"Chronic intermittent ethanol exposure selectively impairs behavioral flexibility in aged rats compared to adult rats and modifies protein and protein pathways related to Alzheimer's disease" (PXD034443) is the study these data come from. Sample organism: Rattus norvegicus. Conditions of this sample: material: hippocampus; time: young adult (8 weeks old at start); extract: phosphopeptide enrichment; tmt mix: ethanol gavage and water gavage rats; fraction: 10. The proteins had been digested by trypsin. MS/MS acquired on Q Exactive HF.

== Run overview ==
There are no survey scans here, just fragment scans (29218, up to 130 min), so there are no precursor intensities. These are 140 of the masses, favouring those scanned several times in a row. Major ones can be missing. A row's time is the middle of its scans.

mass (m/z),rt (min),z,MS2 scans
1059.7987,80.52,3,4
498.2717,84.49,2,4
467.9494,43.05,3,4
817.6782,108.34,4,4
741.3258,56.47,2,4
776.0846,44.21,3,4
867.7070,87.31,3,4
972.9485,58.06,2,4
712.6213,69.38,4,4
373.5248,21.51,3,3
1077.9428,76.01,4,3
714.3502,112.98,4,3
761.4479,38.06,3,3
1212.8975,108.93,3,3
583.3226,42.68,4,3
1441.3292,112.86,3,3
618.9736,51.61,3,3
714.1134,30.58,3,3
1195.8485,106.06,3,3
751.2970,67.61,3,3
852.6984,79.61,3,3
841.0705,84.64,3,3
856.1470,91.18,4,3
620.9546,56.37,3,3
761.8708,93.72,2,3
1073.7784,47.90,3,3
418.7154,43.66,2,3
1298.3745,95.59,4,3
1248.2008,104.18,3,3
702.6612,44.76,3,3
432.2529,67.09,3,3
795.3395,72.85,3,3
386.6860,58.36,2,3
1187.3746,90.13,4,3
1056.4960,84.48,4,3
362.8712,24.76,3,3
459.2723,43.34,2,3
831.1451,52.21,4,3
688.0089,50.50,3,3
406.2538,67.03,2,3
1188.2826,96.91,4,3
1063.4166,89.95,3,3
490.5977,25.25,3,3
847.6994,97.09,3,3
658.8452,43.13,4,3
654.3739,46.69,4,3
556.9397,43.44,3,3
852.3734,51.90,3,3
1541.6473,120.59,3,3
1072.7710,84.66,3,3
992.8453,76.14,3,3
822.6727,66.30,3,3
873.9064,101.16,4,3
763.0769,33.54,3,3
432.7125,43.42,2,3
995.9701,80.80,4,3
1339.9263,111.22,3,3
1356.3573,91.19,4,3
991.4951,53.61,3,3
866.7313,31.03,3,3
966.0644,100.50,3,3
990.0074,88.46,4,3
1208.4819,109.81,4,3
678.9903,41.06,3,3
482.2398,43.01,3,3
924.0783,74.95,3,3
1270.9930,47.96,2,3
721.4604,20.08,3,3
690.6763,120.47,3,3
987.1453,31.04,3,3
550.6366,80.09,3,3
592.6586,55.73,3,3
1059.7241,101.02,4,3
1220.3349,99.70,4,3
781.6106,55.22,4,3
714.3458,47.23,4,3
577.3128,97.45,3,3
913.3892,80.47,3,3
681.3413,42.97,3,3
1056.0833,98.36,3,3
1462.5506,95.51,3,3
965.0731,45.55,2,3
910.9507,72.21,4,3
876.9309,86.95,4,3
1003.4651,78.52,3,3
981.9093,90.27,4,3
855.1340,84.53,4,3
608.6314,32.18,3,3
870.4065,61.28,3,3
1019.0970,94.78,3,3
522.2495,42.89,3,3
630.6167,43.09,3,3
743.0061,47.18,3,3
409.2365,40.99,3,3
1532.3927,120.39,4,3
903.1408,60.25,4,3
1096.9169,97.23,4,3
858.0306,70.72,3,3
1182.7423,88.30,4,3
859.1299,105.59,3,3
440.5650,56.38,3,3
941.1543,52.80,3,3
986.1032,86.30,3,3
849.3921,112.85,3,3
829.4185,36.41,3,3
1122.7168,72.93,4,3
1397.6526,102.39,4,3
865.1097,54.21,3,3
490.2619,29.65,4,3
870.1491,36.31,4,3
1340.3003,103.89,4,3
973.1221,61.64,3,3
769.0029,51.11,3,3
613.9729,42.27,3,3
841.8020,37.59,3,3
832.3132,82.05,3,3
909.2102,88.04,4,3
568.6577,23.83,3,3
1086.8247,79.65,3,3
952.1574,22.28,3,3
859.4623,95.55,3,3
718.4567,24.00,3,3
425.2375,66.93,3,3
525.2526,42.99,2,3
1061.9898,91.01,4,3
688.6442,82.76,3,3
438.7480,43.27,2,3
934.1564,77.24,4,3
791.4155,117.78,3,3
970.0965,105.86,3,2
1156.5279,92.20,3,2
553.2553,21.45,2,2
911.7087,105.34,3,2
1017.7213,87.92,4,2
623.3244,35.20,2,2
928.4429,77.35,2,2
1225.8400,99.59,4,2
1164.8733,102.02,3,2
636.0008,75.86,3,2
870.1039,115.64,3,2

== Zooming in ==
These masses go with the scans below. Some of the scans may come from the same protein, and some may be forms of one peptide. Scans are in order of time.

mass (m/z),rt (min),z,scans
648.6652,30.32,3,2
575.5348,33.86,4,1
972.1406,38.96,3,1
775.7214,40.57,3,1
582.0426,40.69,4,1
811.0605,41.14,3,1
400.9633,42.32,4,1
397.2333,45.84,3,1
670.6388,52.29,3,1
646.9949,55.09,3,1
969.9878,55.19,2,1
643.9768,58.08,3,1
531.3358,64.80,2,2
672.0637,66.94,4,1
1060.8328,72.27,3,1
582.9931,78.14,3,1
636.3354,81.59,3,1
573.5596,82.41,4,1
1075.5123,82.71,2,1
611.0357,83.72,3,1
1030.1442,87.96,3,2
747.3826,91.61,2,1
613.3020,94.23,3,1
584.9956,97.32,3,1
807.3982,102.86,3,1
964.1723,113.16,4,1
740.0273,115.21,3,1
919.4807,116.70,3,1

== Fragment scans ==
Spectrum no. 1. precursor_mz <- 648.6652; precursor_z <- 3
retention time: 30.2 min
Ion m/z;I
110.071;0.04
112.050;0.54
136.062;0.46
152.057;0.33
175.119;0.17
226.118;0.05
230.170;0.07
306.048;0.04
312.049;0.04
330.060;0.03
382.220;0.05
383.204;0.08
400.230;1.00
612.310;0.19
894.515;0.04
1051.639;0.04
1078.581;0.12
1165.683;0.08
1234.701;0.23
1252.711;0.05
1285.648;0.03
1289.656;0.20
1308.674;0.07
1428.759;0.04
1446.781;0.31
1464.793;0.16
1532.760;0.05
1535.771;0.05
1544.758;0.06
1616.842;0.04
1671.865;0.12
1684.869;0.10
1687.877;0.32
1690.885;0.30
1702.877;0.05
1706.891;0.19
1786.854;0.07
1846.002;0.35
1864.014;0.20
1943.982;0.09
Leading candidate: [TMTpro]-AK[TMTpro]NENS[Phospho]PDPQR (99%)
Protein: Band 4.1-like protein 4A (Epb41l4a, A0A0G2JW20)
Ion assignments:
175.119 y1
382.220 y3-18
383.204 y3-17
400.230 y3
612.310 y5
1051.639 b4
1165.683 b5
1234.701 b6-98
1446.781 b8-98
1544.758 b8
1943.982 precursor

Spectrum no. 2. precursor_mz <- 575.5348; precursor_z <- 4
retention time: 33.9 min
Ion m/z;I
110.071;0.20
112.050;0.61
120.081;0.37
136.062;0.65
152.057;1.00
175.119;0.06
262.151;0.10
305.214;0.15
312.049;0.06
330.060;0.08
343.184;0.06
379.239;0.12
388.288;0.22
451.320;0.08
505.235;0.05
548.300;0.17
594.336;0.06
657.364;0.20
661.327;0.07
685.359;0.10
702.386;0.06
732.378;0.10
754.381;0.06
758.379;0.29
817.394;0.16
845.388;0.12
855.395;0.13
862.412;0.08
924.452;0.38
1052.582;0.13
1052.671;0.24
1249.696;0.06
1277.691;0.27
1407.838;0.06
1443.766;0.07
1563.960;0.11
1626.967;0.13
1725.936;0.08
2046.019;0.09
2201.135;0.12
Leading candidate: [TMTpro]-QDHC[Carbamidomethyl]K[TMTpro]PS[Phospho]PGVNESR (99%)
Protein: N-terminal EF-hand calcium-binding protein 2 (Necab2, F1LQY6)
Ion assignments:
110.071 immonium H
175.119 y1
262.151 y2
305.214 whole tag
343.184 b3^2+
505.235 y4
548.300 b2
657.364 a3
661.327 y6
685.359 b3
758.379 y7
817.394 a4
845.388 b4
924.452 y9-98
1249.696 a5
1277.691 b5
1443.766 b7-98

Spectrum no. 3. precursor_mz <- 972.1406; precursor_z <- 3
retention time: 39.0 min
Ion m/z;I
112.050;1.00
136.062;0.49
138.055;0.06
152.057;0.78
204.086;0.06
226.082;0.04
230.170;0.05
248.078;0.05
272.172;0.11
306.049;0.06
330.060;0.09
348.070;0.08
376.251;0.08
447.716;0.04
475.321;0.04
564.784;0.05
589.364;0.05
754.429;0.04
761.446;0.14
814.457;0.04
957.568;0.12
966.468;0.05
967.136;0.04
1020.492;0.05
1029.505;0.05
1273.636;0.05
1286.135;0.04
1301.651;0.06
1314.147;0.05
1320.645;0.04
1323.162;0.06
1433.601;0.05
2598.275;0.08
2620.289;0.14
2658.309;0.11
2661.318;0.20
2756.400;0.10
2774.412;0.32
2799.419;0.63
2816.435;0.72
Leading candidate: [TMTpro]-AVNTAPVPGQTPHDESDRRT[Phospho]EPR (35%) / [TMTpro]-AVNTAPVPGQT[Phospho]PHDESDRRTEPR (30%) / [TMTpro]-AVNTAPVPGQTPHDES[Phospho]DRRTEPR (25%)
Protein: Isoform 2 of Synaptotagmin-7 (Syt7, Q62747-2) (or a close relative)
Ion assignments (first sequence):
272.172 y2
376.251 b1
447.716 y6^2+
475.321 b2
589.364 b3
761.446 b5
957.568 b7
966.468 precursor-17^3+

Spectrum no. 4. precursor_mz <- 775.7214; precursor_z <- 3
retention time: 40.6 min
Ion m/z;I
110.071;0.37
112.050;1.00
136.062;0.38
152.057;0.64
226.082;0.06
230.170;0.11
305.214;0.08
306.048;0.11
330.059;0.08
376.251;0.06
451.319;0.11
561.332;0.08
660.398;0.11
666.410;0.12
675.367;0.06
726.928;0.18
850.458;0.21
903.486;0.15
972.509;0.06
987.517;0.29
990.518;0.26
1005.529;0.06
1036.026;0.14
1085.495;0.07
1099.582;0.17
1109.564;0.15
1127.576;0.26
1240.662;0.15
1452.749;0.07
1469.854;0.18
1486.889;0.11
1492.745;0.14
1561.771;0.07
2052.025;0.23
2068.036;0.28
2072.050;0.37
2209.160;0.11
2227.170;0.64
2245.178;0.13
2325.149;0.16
Leading candidate: [TMTpro]-ANAVDQSHLHDS[Phospho]SQK[TMTpro] (98%)
Protein: Phosphoinositide 3-kinase regulatory subunit 4 (Pik3r4, P0C0R5)
Ion assignments:
110.071 immonium H
305.214 whole tag
376.251 b1
451.319 y1
561.332 b3
660.398 b4
666.410 y3
850.458 y5-98
903.486 b6
972.509 b7-18
987.517 y6-98
990.518 b7
1085.495 y6
1099.582 a8
1109.564 b8-18
1127.576 b8
1240.662 b9
1452.749 y10-98
1492.745 b11
1561.771 b12-98
2325.149 precursor

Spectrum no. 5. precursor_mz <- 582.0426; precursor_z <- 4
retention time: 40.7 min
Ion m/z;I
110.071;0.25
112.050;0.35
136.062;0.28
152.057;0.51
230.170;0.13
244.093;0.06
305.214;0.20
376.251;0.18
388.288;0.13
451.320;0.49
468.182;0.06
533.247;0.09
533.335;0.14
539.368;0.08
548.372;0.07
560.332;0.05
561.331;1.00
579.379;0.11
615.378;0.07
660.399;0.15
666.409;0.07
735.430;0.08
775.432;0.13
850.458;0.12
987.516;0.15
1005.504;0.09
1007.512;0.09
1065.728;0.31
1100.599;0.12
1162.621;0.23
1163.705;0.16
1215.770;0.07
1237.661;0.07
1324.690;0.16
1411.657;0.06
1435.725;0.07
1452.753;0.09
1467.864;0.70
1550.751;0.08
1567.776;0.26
Same neutral mass as scan 4, in a different charge state and at about the same time. Recurring here: scan 4's b1, b3, b4, y1 and y3.
Leading candidate: [TMTpro]-ANAVDQSHLHDS[Phospho]SQK[TMTpro] (95%)
Protein: Phosphoinositide 3-kinase regulatory subunit 4 (Pik3r4, P0C0R5)
Ion assignments:
110.071 immonium H
244.093 int. DQ
305.214 whole tag
376.251 b1
451.320 y1
468.182 int. DQSH
533.335 a3
561.331 b3
579.379 y2
660.399 b4
666.409 y3
735.430 y4-98
775.432 b5
850.458 y5-98
987.516 y6-98
1100.599 y7-98
1237.661 y8-98
1324.690 y9-98
1452.753 y10-98
1567.776 y11-98

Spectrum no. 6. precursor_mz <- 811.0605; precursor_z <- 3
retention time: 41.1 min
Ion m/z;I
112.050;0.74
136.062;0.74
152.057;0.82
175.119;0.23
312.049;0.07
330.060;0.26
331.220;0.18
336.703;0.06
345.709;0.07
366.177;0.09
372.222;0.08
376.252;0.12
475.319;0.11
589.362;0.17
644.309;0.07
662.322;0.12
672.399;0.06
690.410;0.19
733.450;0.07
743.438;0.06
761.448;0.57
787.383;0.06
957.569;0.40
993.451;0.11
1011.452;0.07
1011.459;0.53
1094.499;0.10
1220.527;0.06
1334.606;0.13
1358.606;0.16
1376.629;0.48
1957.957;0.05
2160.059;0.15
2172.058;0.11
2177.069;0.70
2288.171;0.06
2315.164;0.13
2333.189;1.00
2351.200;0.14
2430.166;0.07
Leading candidate: [TMTpro]-AVNTAPVPGQT[Phospho]PHDESDRR (98%)
Protein: Isoform 2 of Synaptotagmin-7 (Syt7, Q62747-2) (or a close relative)
Ion assignments:
175.119 y1
331.220 y2
376.252 b1
475.319 b2
589.362 b3
644.309 y5-18
662.322 y5
672.399 b4-18
690.410 b4
733.450 a5
743.438 b5-18
761.448 b5
957.569 b7
1011.459 y8
1094.499 y9-98
1376.629 y12-98
1957.957 y18-98

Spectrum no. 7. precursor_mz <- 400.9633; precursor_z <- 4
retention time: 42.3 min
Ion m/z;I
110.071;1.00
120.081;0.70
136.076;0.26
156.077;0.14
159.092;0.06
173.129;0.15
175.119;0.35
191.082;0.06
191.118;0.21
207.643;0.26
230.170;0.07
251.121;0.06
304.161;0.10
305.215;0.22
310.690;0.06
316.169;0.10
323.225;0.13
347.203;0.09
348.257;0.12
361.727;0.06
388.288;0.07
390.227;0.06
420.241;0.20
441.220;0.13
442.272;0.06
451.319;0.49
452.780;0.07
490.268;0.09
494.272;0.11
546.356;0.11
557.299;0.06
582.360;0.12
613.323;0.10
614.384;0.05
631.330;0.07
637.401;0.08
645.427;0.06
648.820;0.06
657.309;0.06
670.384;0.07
Leading candidate: [TMTpro]-HDLHYHFTAR (99%)
Protein: Contactin-associated protein 1 (Cntnap1, P97846)
Ion assignments:
110.071 immonium H
120.081 immonium F
136.076 immonium Y
175.119 y1
305.215 whole tag
316.169 y5^2+
347.203 y3
442.272 b1
494.272 y4
557.299 b2
613.323 y5-18
631.330 y5
670.384 b3

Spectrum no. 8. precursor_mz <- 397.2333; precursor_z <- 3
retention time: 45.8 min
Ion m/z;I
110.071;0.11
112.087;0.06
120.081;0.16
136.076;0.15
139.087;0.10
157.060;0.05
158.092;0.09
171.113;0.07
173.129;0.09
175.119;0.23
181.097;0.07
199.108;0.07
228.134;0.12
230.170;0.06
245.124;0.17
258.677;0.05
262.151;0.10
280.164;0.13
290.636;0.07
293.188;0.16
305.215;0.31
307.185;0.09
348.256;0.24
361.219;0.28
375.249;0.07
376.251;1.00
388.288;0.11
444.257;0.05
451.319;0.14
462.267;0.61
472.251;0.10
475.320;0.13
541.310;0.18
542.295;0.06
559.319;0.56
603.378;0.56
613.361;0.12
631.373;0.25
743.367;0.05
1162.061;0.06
Leading candidate: [TMTpro]-AAPSLSPSR (95%)
Protein: Heterogeneous nuclear ribonucleoprotein D-like (Hnrnpdl, Q3SWU3)
Ion assignments:
112.087 immonium R-17
158.092 y1-17
175.119 y1
245.124 y2-17
262.151 y2
280.164 y5^2+
305.215 whole tag
348.256 a1
376.251 b1
541.310 y5-18
542.295 y5-17
559.319 y5
603.378 a4
613.361 b4-18
631.373 b4

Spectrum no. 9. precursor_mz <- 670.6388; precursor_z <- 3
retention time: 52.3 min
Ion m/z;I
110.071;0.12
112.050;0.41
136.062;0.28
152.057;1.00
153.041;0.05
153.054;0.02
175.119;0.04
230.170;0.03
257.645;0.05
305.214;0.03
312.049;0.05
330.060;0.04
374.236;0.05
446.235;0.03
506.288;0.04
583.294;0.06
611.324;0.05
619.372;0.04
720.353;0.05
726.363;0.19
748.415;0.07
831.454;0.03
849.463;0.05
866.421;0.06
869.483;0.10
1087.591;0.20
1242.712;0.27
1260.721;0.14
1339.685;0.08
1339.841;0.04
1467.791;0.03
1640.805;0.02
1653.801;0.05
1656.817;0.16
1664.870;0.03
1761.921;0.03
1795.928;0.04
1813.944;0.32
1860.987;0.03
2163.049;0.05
Leading candidate: [TMTpro]-NSLETVGT[Phospho]PDS[Phospho]GRGR (90%)
Protein: Isoform 2 of Synaptotagmin-7 (Syt7, Q62747-2) (or a close relative)
Ion assignments:
175.119 y1
257.645 y5-98^2+
305.214 whole tag
506.288 b2
619.372 b3
726.363 y7-98
748.415 b4
831.454 b5-18
849.463 b5

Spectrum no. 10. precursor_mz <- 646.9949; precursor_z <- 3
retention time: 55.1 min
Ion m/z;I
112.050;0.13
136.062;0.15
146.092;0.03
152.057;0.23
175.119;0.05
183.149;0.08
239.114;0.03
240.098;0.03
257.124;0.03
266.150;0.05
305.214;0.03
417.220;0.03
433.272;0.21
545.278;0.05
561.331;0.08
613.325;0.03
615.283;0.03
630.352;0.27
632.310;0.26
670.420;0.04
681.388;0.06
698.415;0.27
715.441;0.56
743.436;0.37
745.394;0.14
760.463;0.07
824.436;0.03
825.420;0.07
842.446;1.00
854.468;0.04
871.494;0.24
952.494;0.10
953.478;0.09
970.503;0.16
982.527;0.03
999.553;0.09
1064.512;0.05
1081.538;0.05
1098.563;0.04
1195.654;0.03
Leading candidate: [TMTpro]-QQS[Phospho]LQQPLSQNQR (99%)
Protein: Isoform 2 of Synaptotagmin-7 (Syt7, Q62747-2) (or a close relative)
Ion assignments:
175.119 y1
257.124 int. QQ
305.214 whole tag
417.220 y3
433.272 b1
545.278 y4
561.331 b2
615.283 y5-17
630.352 b3-98
632.310 y5
743.436 b4-98
745.394 y6
824.436 y7-18
825.420 y7-17
842.446 y7
871.494 b5-98
952.494 y8-18
953.478 y8-17
970.503 y8
999.553 b6-98
1081.538 y9-17
1098.563 y9

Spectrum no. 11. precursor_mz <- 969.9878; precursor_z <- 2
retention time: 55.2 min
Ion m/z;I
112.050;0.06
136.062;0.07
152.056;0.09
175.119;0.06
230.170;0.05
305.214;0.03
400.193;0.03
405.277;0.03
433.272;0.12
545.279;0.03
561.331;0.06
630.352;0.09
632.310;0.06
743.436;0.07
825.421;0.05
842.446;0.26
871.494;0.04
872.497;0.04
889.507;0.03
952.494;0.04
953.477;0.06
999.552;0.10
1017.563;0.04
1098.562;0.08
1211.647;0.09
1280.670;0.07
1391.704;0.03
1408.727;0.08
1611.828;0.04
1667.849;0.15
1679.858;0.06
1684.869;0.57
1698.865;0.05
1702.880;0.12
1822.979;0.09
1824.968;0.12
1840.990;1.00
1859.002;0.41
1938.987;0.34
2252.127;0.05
Same neutral mass as scan 10, at another charge and at about the same time. The peaks in common include that scan's b1, b2, y1, y4, y5, y7 and y9.
Leading candidate: [TMTpro]-QQS[Phospho]LQQPLSQNQR (99%)
Protein: Isoform 2 of Synaptotagmin-7 (Syt7, Q62747-2) (or a close relative)
Ion assignments:
175.119 y1
305.214 whole tag
400.193 y3-17
405.277 a1
433.272 b1
545.279 y4
561.331 b2
630.352 b3-98
632.310 y5
743.436 b4-98
825.421 y7-17
842.446 y7
871.494 b5-98
872.497 b5-98 isotope
952.494 y8-18
953.477 y8-17
999.552 b6-98
1098.562 y9
1211.647 y10
1280.670 y11-98
1408.727 y12-98

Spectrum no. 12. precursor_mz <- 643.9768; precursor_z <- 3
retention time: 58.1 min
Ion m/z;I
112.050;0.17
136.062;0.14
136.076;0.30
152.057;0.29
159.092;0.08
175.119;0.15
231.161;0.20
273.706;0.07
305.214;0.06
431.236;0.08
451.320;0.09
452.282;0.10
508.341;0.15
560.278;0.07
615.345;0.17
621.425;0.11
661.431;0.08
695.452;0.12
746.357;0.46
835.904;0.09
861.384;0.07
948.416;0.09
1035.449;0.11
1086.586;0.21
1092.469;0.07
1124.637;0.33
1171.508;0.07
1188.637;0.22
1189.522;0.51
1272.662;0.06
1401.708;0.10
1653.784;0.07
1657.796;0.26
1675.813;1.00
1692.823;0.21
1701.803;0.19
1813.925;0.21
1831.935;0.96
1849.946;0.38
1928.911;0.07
Leading candidate: [TMTpro]-RLS[Phospho]PGSSDWEQQR (99%)
Protein: Tubulin tyrosine ligase like 7 (Ttll7, M0RBT9)
Ion assignments:
159.092 immonium W
175.119 y1
231.161 b1^2+
305.214 whole tag
431.236 y3
560.278 y4
746.357 y5
861.384 y6
948.416 y7
1035.449 y8
1086.586 b8-98
1092.469 y9
1171.508 y10-18
1189.522 y10
1272.662 b9-98
1401.708 b10-98

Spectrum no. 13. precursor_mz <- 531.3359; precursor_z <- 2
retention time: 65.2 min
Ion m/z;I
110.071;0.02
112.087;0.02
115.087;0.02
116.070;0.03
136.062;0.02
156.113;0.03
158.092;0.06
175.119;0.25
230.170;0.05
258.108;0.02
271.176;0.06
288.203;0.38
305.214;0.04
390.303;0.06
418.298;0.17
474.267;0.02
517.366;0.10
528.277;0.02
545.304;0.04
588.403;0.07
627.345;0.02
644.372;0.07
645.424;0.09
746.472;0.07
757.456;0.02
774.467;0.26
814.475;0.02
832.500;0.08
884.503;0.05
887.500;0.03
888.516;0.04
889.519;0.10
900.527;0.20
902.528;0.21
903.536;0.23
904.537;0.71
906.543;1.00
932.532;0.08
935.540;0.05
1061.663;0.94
Leading candidate: [TMTpro]-LVAGELR (99%)
Protein: Immunoglobulin superfamily member 8 (Igsf8, A0A8I6ANQ3)
Ion assignments:
112.087 immonium R-17
158.092 y1-17
175.119 y1
258.108 int. AGE
271.176 y2-17
288.203 y2
305.214 whole tag
390.303 a1
418.298 b1
474.267 y4
517.366 b2
528.277 y5-17
545.304 y5
588.403 b3
627.345 y6-17
644.372 y6
645.424 b4
746.472 a5
774.467 b5
1061.663 precursor

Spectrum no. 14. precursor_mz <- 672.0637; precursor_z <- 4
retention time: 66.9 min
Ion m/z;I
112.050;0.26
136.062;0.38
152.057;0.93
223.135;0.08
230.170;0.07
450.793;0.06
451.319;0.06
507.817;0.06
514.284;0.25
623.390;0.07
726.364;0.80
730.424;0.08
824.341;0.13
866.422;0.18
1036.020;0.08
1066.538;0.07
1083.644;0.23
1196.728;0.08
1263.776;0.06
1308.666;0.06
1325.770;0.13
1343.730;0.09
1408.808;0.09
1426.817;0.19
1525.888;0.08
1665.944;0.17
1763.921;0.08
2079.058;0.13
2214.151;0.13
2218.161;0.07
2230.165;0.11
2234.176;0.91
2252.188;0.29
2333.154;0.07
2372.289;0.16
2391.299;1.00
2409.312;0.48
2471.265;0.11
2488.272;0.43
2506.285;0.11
Leading candidate: [TMTpro]-YK[TMTpro]NS[Phospho]LETVGT[Phospho]PDS[Phospho]GRGR (80%) / [TMTpro]-YK[TMTpro]NSLET[Phospho]VGT[Phospho]PDS[Phospho]GRGR (10%)
Protein: Isoform 2 of Synaptotagmin-7 (Syt7, Q62747-2) (or a close relative)
Ion assignments (first sequence):
223.135 y4^2+
450.793 b2^2+
507.817 b3^2+
514.284 y5-98
726.364 y7-98
824.341 y7
1083.644 b4-98
1196.728 b5-98
1325.770 b6-98
1426.817 b7-98
1525.888 b8-98
1763.921 b10-98

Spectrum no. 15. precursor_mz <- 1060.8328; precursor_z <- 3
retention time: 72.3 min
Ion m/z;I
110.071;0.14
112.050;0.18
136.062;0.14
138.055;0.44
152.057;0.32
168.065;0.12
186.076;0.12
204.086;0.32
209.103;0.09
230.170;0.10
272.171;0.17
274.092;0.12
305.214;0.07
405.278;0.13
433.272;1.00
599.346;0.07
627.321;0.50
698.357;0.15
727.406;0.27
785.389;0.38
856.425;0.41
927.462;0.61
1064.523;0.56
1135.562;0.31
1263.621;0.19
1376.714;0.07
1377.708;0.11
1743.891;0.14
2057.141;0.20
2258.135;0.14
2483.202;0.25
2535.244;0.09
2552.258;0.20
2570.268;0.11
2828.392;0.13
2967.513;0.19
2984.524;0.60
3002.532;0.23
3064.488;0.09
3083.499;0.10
Leading candidate: [TMTpro]-QPS[Phospho]QPTTSQS[Phospho]LGQLQAHAASAPGSNPR (55%) / [TMTpro]-QPS[Phospho]QPTTS[Phospho]QSLGQLQAHAASAPGSNPR (20%) / [TMTpro]-QPS[Phospho]QPT[Phospho]TSQSLGQLQAHAASAPGSNPR (10%) / [TMTpro]-QPS[Phospho]QPTT[Phospho]SQSLGQLQAHAASAPGSNPR (10%)
Protein: Isoform 2 of Synaptotagmin-7 (Syt7, Q62747-2) (or a close relative)
Ion assignments (first sequence):
110.071 immonium H
209.103 int. AH
272.171 y2
305.214 whole tag
405.278 a1
433.272 b1
599.346 b3-98
627.321 y6
698.357 y7
727.406 b4-98
785.389 y8
856.425 y9
927.462 y10
1064.523 y11
1135.562 y12
1263.621 y13
1376.714 y14
1743.891 y18-98
2258.135 y23-98

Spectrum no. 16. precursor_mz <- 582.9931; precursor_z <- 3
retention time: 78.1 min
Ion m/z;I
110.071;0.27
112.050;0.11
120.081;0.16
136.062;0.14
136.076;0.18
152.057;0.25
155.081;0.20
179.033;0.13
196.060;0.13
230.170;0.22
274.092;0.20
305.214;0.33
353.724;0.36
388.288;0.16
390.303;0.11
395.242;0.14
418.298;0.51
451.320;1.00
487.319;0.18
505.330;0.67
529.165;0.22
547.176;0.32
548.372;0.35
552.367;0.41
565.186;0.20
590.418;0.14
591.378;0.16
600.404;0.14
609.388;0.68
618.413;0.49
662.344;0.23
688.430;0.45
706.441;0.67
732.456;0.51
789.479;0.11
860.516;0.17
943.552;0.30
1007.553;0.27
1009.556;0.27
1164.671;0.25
Leading candidate: [TMTpro]-ISINQT[Phospho]PGTK[TMTpro] (99%)
Protein: LIM domain 7 (Lmo7, A0ABK0LP56)
Ion assignments:
155.081 int. PG
305.214 whole tag
353.724 y4^2+
390.303 a1
395.242 y5-98^2+
418.298 b1
451.320 y1
487.319 b2-18
505.330 b2
552.367 y2
590.418 a3
591.378 y3-18
600.404 b3-18
609.388 y3
618.413 b3
688.430 y4-18
706.441 y4
732.456 b4
789.479 y5-98
860.516 b5
943.552 b6-98

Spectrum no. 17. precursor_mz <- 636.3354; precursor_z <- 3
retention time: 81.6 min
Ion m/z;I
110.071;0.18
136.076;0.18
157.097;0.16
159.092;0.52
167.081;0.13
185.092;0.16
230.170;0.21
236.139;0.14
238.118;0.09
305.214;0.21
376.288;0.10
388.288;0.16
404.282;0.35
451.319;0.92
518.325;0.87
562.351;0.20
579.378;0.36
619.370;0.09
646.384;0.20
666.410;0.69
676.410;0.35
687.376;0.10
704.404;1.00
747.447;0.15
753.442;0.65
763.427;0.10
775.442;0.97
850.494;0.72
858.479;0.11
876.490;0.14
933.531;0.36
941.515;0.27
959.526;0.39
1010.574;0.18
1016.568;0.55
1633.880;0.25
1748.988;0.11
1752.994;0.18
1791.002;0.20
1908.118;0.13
Leading candidate: [TMTpro]-VNWATT[Phospho]PSSQK[TMTpro] (98%)
Protein: Nucleolysin TIAR (Tial1, A0A9K3Y710)
Ion assignments:
157.097 int. PS-28
159.092 immonium W
167.081 int. PS-18
185.092 int. PS
305.214 whole tag
376.288 a1
404.282 b1
451.319 y1
518.325 b2
562.351 y2-17
579.378 y2
666.410 y3
676.410 a3
687.376 b3-17
704.404 b3
747.447 a4
753.442 y4
775.442 b4
850.494 y5
858.479 b5-18
876.490 b5
933.531 y6-98
959.526 b6-98

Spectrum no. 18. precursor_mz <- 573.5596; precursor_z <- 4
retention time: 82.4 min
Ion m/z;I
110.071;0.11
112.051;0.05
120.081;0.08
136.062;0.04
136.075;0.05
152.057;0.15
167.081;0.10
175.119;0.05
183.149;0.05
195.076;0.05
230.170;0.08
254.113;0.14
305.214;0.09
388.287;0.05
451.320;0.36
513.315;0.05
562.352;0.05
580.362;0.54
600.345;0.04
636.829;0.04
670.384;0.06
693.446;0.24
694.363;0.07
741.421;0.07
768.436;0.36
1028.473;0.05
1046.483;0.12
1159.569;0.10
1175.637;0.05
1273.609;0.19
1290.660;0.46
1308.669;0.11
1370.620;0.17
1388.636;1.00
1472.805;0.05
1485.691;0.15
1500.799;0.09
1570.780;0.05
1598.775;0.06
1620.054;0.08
Leading candidate: [TMTpro]-SRS[Phospho]TTELNDPLIEK[TMTpro] (45%) / [TMTpro]-SRST[Phospho]TELNDPLIEK[TMTpro] (35%) / [TMTpro]-SRSTT[Phospho]ELNDPLIEK[TMTpro] (10%) / [TMTpro]-S[Phospho]RSTTELNDPLIEK[TMTpro] (5%)
Protein: LIM domain 7 (Lmo7, A0ABK0LP56)
Ion assignments (first sequence):
305.214 whole tag
451.320 y1
562.352 y2-18
580.362 y2
693.446 y3
694.363 b10-98^2+
1028.473 b6-18
1046.483 b6
1159.569 b7
1175.637 b8-98
1273.609 b8
1290.660 b9-98
1370.620 b9-18
1388.636 b9
1485.691 b10
1500.799 b11-98
1570.780 a11
1598.775 b11

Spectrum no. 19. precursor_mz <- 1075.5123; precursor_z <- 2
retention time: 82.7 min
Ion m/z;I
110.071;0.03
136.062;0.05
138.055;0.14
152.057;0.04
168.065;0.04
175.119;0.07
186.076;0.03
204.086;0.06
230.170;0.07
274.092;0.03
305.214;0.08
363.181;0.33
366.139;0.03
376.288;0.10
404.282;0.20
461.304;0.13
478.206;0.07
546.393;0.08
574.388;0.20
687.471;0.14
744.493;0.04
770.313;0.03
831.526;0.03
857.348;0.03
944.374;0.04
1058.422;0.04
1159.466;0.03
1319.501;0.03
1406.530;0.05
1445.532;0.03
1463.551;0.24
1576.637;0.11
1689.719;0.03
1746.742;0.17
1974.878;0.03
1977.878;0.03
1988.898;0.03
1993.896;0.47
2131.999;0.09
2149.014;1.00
Leading candidate: [TMTpro]-VGLIGSC[Carbamidomethyl]TNSSYEDMGR (99%)
Protein: Aconitate hydratase, mitochondrial (Aco2, Q9ER34)
Ion assignments:
175.119 y1
305.214 whole tag
363.181 y3
376.288 a1
404.282 b1
461.304 b2
478.206 y4
546.393 a3
574.388 b3
687.471 b4
744.493 b5
770.313 y6
831.526 b6
857.348 y7
944.374 y8
1058.422 y9
1159.466 y10
1319.501 y11
1406.530 y12
1445.532 y13-18
1463.551 y13
1576.637 y14
1689.719 y15
1746.742 y16

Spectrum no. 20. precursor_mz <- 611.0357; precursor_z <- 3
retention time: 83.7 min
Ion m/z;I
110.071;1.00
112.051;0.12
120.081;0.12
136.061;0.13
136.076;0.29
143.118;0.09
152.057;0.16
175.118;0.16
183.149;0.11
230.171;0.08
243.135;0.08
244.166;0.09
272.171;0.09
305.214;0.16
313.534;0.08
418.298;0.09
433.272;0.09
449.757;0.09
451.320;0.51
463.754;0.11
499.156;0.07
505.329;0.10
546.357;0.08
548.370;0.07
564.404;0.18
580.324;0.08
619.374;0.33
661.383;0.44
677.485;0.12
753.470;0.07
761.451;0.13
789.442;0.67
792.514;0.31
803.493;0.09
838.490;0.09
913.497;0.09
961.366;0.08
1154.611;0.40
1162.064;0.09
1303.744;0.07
Leading candidate: [TMTpro]-QLDQHLDILK[TMTpro] (99%)
Protein: Laminin subunit beta-2 (Lamb2, P15800)
Ion assignments:
110.071 immonium H
305.214 whole tag
433.272 b1
451.320 y1
463.754 b5^2+
546.357 b2
564.404 y2
661.383 b3
677.485 y3
761.451 a4
789.442 b4
792.514 y4
1154.611 b7

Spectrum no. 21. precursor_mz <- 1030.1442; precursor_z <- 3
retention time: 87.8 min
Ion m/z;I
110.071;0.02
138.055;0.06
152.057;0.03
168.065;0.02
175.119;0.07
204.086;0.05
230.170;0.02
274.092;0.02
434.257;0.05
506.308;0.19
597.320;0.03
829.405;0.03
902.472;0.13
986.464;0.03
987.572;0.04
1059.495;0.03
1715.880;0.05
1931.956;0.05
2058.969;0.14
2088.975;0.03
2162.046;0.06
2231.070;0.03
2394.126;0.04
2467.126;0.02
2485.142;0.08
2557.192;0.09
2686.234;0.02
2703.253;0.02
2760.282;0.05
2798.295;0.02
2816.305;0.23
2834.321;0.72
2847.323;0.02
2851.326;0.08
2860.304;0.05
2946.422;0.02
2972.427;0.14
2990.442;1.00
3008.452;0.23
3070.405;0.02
Leading candidate: [TMTpro]-EYYS[Phospho]TESESLTNGGQRPPSDAFLR (80%) / [TMTpro]-EYYST[Phospho]ESESLTNGGQRPPSDAFLR (5%)
Protein: Similar to CG31653-PA, isoform CRA_a (Bltp3b, A6IFS5)
Ion assignments (first sequence):
175.119 y1
434.257 b1
506.308 y4
597.320 b2
829.405 b4-98
902.472 y8
1059.495 b6-98
1715.880 y16
1931.956 y18
2088.975 b16-98
2162.046 y20
2231.070 y21-98
2394.126 y22-98
2485.142 b20-98
2557.192 y23-98
2703.253 b22-98

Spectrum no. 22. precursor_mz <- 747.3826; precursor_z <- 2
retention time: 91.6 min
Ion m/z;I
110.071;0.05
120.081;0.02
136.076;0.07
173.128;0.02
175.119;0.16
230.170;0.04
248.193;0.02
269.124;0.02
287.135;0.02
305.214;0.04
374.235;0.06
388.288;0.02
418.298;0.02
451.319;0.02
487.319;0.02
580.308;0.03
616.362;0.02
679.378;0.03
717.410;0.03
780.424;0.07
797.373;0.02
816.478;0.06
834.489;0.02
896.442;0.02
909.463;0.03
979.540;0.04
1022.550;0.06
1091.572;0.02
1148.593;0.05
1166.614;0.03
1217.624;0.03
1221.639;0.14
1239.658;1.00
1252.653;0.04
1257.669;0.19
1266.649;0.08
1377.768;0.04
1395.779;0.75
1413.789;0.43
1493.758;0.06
Leading candidate: [TMTpro]-S[Phospho]LETVYLER (99%)
Protein: Protein phosphatase 1 regulatory subunit 7 (Ppp1r7, Q5HZV9)
Ion assignments:
136.076 immonium Y
175.119 y1
287.135 y2-17
305.214 whole tag
487.319 b2-98
580.308 y4
616.362 b3-98
679.378 y5
717.410 b4-98
780.424 y6
797.373 b4-18
816.478 b5-98
896.442 b5-18
909.463 y7
979.540 b6-98
1022.550 y8
1493.758 precursor

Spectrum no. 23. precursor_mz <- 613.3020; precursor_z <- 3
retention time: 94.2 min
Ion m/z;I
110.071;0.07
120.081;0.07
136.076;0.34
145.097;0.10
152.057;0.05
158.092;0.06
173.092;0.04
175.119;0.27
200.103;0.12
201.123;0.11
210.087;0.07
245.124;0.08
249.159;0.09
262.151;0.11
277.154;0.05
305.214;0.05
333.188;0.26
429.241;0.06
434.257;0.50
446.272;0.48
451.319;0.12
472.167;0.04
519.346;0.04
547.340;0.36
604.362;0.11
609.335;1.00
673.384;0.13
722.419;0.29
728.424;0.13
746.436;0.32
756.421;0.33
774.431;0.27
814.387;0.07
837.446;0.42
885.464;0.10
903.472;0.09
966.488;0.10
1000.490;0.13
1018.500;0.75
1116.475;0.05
Leading candidate: [TMTpro]-ELGS[Phospho]TEDIYLASR (85%) / [TMTpro]-ELGST[Phospho]EDIYLASR (15%)
Protein: Dishevelled associated activator of morphogenesis 2 (Daam2, A0A0G2K988)
Ion assignments (first sequence):
136.076 immonium Y
158.092 y1-17
175.119 y1
245.124 y2-17
249.159 int. IY-28
262.151 y2
277.154 int. IY
305.214 whole tag
333.188 y3
429.241 y4-17
434.257 b1
446.272 y4
519.346 a2
547.340 b2
604.362 b3
609.335 y5
673.384 b4-98
722.419 y6
774.431 b5-98
837.446 y7
903.472 b6-98
966.488 y8
1018.500 b7-98
1116.475 b7

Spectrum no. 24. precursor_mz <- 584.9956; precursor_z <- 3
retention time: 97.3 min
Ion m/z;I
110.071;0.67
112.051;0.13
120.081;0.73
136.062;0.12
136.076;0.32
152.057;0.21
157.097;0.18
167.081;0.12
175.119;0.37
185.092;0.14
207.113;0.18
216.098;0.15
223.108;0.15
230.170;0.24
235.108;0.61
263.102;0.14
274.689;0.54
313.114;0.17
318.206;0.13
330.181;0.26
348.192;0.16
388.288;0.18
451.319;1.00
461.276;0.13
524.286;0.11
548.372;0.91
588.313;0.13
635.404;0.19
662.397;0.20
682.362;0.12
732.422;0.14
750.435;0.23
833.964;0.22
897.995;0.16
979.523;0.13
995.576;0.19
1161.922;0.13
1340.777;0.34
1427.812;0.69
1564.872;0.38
Leading candidate: FSLLVDSQLDSPK[TMTpro] (99%)
Protein: Contactin-associated protein 1 (Cntnap1, P97846)
Ion assignments:
120.081 immonium F
157.097 int. SP-28
167.081 int. SP-18
185.092 int. SP
207.113 a2
216.098 int. SQ
235.108 b2
274.689 y2^2+
318.206 y3^2+
330.181 b3-18
348.192 b3
451.319 y1
461.276 b4
548.372 y2
588.313 y8-18^2+
635.404 y3
732.422 y4-18
750.435 y4

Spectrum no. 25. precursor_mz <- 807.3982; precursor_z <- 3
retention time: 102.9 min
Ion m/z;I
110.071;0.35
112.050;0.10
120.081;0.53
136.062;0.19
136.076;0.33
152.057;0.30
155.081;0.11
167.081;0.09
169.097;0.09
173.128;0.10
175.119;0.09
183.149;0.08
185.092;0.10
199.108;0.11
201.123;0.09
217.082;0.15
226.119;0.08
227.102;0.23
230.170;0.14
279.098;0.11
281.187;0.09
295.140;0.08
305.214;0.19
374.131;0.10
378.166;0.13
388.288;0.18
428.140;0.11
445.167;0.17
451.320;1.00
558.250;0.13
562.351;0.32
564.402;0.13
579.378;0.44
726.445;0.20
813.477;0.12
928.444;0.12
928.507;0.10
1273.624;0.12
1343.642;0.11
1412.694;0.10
Leading candidate: DSNGAILVYDVTDEDSFQK[TMTpro] (99%)
Protein: Ras-related protein Rab-21 (Rab21, Q6AXT5)
Ion assignments:
120.081 immonium F
136.076 immonium Y
173.128 int. VT-28
201.123 int. VT
217.082 int. TD
279.098 int. YD
305.214 whole tag
374.131 b4
378.166 int. VYD
428.140 b5-17
445.167 b5
451.320 y1
558.250 b6
562.351 y2-17
579.378 y2
726.445 y3
813.477 y4
928.507 y5
1273.624 y8

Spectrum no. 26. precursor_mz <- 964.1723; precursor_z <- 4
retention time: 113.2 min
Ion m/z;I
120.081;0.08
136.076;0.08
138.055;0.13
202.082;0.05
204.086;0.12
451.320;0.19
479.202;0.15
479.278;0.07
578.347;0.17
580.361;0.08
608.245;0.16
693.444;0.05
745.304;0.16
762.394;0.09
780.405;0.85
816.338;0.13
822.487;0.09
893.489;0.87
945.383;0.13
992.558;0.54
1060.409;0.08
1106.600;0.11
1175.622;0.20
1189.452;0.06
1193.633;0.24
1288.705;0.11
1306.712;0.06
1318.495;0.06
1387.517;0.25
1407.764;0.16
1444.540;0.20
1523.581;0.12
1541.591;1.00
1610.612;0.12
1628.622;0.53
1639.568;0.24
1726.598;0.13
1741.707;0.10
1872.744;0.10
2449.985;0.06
Leading candidate: [TMTpro]-SSVSDLVNSLTSEM[Oxidation]LMLSPGS[Phospho]EEDEAHEGC[Carbamidomethyl]SR (99%)
Protein: Isoform 2 of Synaptotagmin-7 (Syt7, Q62747-2) (or a close relative)
Ion assignments:
202.082 int. NS
479.202 y4
479.278 b2
578.347 b3
608.245 y5
745.304 y6
762.394 b5-18
780.405 b5
816.338 y7
893.489 b6
945.383 y8
992.558 b7
1060.409 y9
1106.600 b8
1175.622 b9-18
1189.452 y10
1193.633 b9
1288.705 b10-18
1306.712 b10
1318.495 y11
1387.517 y12-98
1407.764 b11
1444.540 y13-98
1541.591 y14-98
1628.622 y15-98
1639.568 y14
1726.598 y15
1741.707 y16-98
1872.744 y17-98
2449.985 y22-98

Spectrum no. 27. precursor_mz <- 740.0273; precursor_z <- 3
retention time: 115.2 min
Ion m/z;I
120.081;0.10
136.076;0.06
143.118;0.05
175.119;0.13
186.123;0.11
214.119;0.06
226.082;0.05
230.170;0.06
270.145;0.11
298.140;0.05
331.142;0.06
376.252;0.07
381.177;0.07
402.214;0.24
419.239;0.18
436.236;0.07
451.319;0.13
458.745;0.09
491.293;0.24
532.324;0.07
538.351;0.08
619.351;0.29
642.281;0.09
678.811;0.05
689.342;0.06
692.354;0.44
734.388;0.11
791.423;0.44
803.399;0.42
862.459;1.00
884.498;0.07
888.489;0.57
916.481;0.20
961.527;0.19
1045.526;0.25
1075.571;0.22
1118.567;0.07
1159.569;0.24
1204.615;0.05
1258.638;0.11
Leading candidate: [TMTpro]-WQDS[Phospho]LENVAVC[Carbamidomethyl]LPFR (99%)
Protein: Protein ZNF365 (Znf365, Q5PQS2)
Ion assignments:
120.081 immonium F
175.119 y1
186.123 int. NV-28
214.119 int. NV
331.142 int. AVC[Carbamidomethyl]
402.214 y3-17
419.239 y3
491.293 b1
532.324 y4
619.351 b2
692.354 y5
791.423 y6
803.399 b4-98
862.459 y7
916.481 b5-98
961.527 y8
1045.526 b6-98
1075.571 y9
1159.569 b7-98
1204.615 y10
1258.638 b8-98

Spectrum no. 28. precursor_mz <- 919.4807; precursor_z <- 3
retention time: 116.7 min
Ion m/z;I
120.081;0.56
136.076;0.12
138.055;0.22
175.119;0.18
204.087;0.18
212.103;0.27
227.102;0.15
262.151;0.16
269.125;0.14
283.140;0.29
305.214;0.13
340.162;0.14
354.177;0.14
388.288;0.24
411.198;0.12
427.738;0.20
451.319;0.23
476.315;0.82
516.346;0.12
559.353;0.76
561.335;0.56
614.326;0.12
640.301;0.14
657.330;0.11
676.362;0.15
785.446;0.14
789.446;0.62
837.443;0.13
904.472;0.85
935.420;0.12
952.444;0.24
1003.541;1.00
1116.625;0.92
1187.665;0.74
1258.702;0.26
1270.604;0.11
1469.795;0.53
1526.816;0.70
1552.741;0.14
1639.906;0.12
Leading candidate: unknown

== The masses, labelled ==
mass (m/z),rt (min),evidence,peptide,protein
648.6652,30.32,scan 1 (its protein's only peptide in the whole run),[TMTpro]-AK[TMTpro]NENS[Phospho]PDPQR,Epb41l4a (rests on one peptide)
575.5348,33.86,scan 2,[TMTpro]-QDHC[Carbamidomethyl]K[TMTpro]PS[Phospho]PGVNESR,Necab2
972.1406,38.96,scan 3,[TMTpro]-AVNTAPVPGQTPHDESDRRT[Phospho]EPR (site uncertain),Syt7 (or a close relative)
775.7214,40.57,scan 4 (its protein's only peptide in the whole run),[TMTpro]-ANAVDQSHLHDS[Phospho]SQK[TMTpro],Pik3r4 (rests on one peptide)
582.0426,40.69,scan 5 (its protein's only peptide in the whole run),[TMTpro]-ANAVDQSHLHDS[Phospho]SQK[TMTpro],Pik3r4 (rests on one peptide)
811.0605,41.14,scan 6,[TMTpro]-AVNTAPVPGQT[Phospho]PHDESDRR,Syt7 (or a close relative)
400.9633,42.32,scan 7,[TMTpro]-HDLHYHFTAR,Cntnap1
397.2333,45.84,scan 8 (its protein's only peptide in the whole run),[TMTpro]-AAPSLSPSR,Hnrnpdl (rests on one peptide)
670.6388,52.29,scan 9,[TMTpro]-NSLETVGT[Phospho]PDS[Phospho]GRGR,Syt7 (or a close relative)
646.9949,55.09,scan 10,[TMTpro]-QQS[Phospho]LQQPLSQNQR,Syt7 (or a close relative)
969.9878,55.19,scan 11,[TMTpro]-QQS[Phospho]LQQPLSQNQR,Syt7 (or a close relative)
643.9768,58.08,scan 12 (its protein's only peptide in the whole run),[TMTpro]-RLS[Phospho]PGSSDWEQQR,Ttll7 (rests on one peptide)
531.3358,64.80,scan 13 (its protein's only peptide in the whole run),[TMTpro]-LVAGELR,Igsf8 (rests on one peptide)
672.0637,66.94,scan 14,[TMTpro]-YK[TMTpro]NS[Phospho]LETVGT[Phospho]PDS[Phospho]GRGR (site uncertain),Syt7 (or a close relative)
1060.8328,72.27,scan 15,[TMTpro]-QPS[Phospho]QPTTSQS[Phospho]LGQLQAHAASAPGSNPR (site uncertain),Syt7 (or a close relative)
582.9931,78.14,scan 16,[TMTpro]-ISINQT[Phospho]PGTK[TMTpro],Lmo7
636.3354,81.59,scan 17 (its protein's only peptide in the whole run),[TMTpro]-VNWATT[Phospho]PSSQK[TMTpro],Tial1 (rests on one peptide)
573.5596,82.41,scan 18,[TMTpro]-SRS[Phospho]TTELNDPLIEK[TMTpro] (site uncertain),Lmo7
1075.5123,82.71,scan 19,[TMTpro]-VGLIGSC[Carbamidomethyl]TNSSYEDMGR,Aco2
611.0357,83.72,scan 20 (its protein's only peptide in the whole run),[TMTpro]-QLDQHLDILK[TMTpro],Lamb2 (rests on one peptide)
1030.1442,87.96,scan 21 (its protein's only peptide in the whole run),[TMTpro]-EYYS[Phospho]TESESLTNGGQRPPSDAFLR (site uncertain),Bltp3b (rests on one peptide)
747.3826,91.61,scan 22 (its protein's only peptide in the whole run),[TMTpro]-S[Phospho]LETVYLER,Ppp1r7 (rests on one peptide)
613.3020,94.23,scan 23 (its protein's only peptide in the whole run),[TMTpro]-ELGS[Phospho]TEDIYLASR (site uncertain),Daam2 (rests on one peptide)
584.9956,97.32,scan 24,FSLLVDSQLDSPK[TMTpro],Cntnap1
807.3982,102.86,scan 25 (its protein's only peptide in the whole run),DSNGAILVYDVTDEDSFQK[TMTpro],Rab21 (rests on one peptide)
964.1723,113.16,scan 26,[TMTpro]-SSVSDLVNSLTSEM[Oxidation]LMLSPGS[Phospho]EEDEAHEGC[Carbamidomethyl]SR,Syt7 (or a close relative)
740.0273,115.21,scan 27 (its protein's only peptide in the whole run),[TMTpro]-WQDS[Phospho]LENVAVC[Carbamidomethyl]LPFR,Znf365 (rests on one peptide)
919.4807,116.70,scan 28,unlabelled,-

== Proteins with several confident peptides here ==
- Scans 3, 6, 9, 10, 11, 14, 15 and 26: 7 peptides of Isoform 2 of Synaptotagmin-7 (Syt7, Q62747-2). These scans cover residues 49-65, 225-237, 240-266 and 363-417 of its 687 residues. Each could also come from a close relative.
- Scans 7 and 24: 2 peptides of Contactin-associated protein 1 (Cntnap1, P97846). These scans cover residues 136-145 and 1170-1182 of its 1381 residues.
- Scans 16 and 18: 2 peptides of LIM domain 7 (Lmo7, A0ABK0LP56). These scans cover residues 1070-1079 and 1474-1487 of its 1729 residues.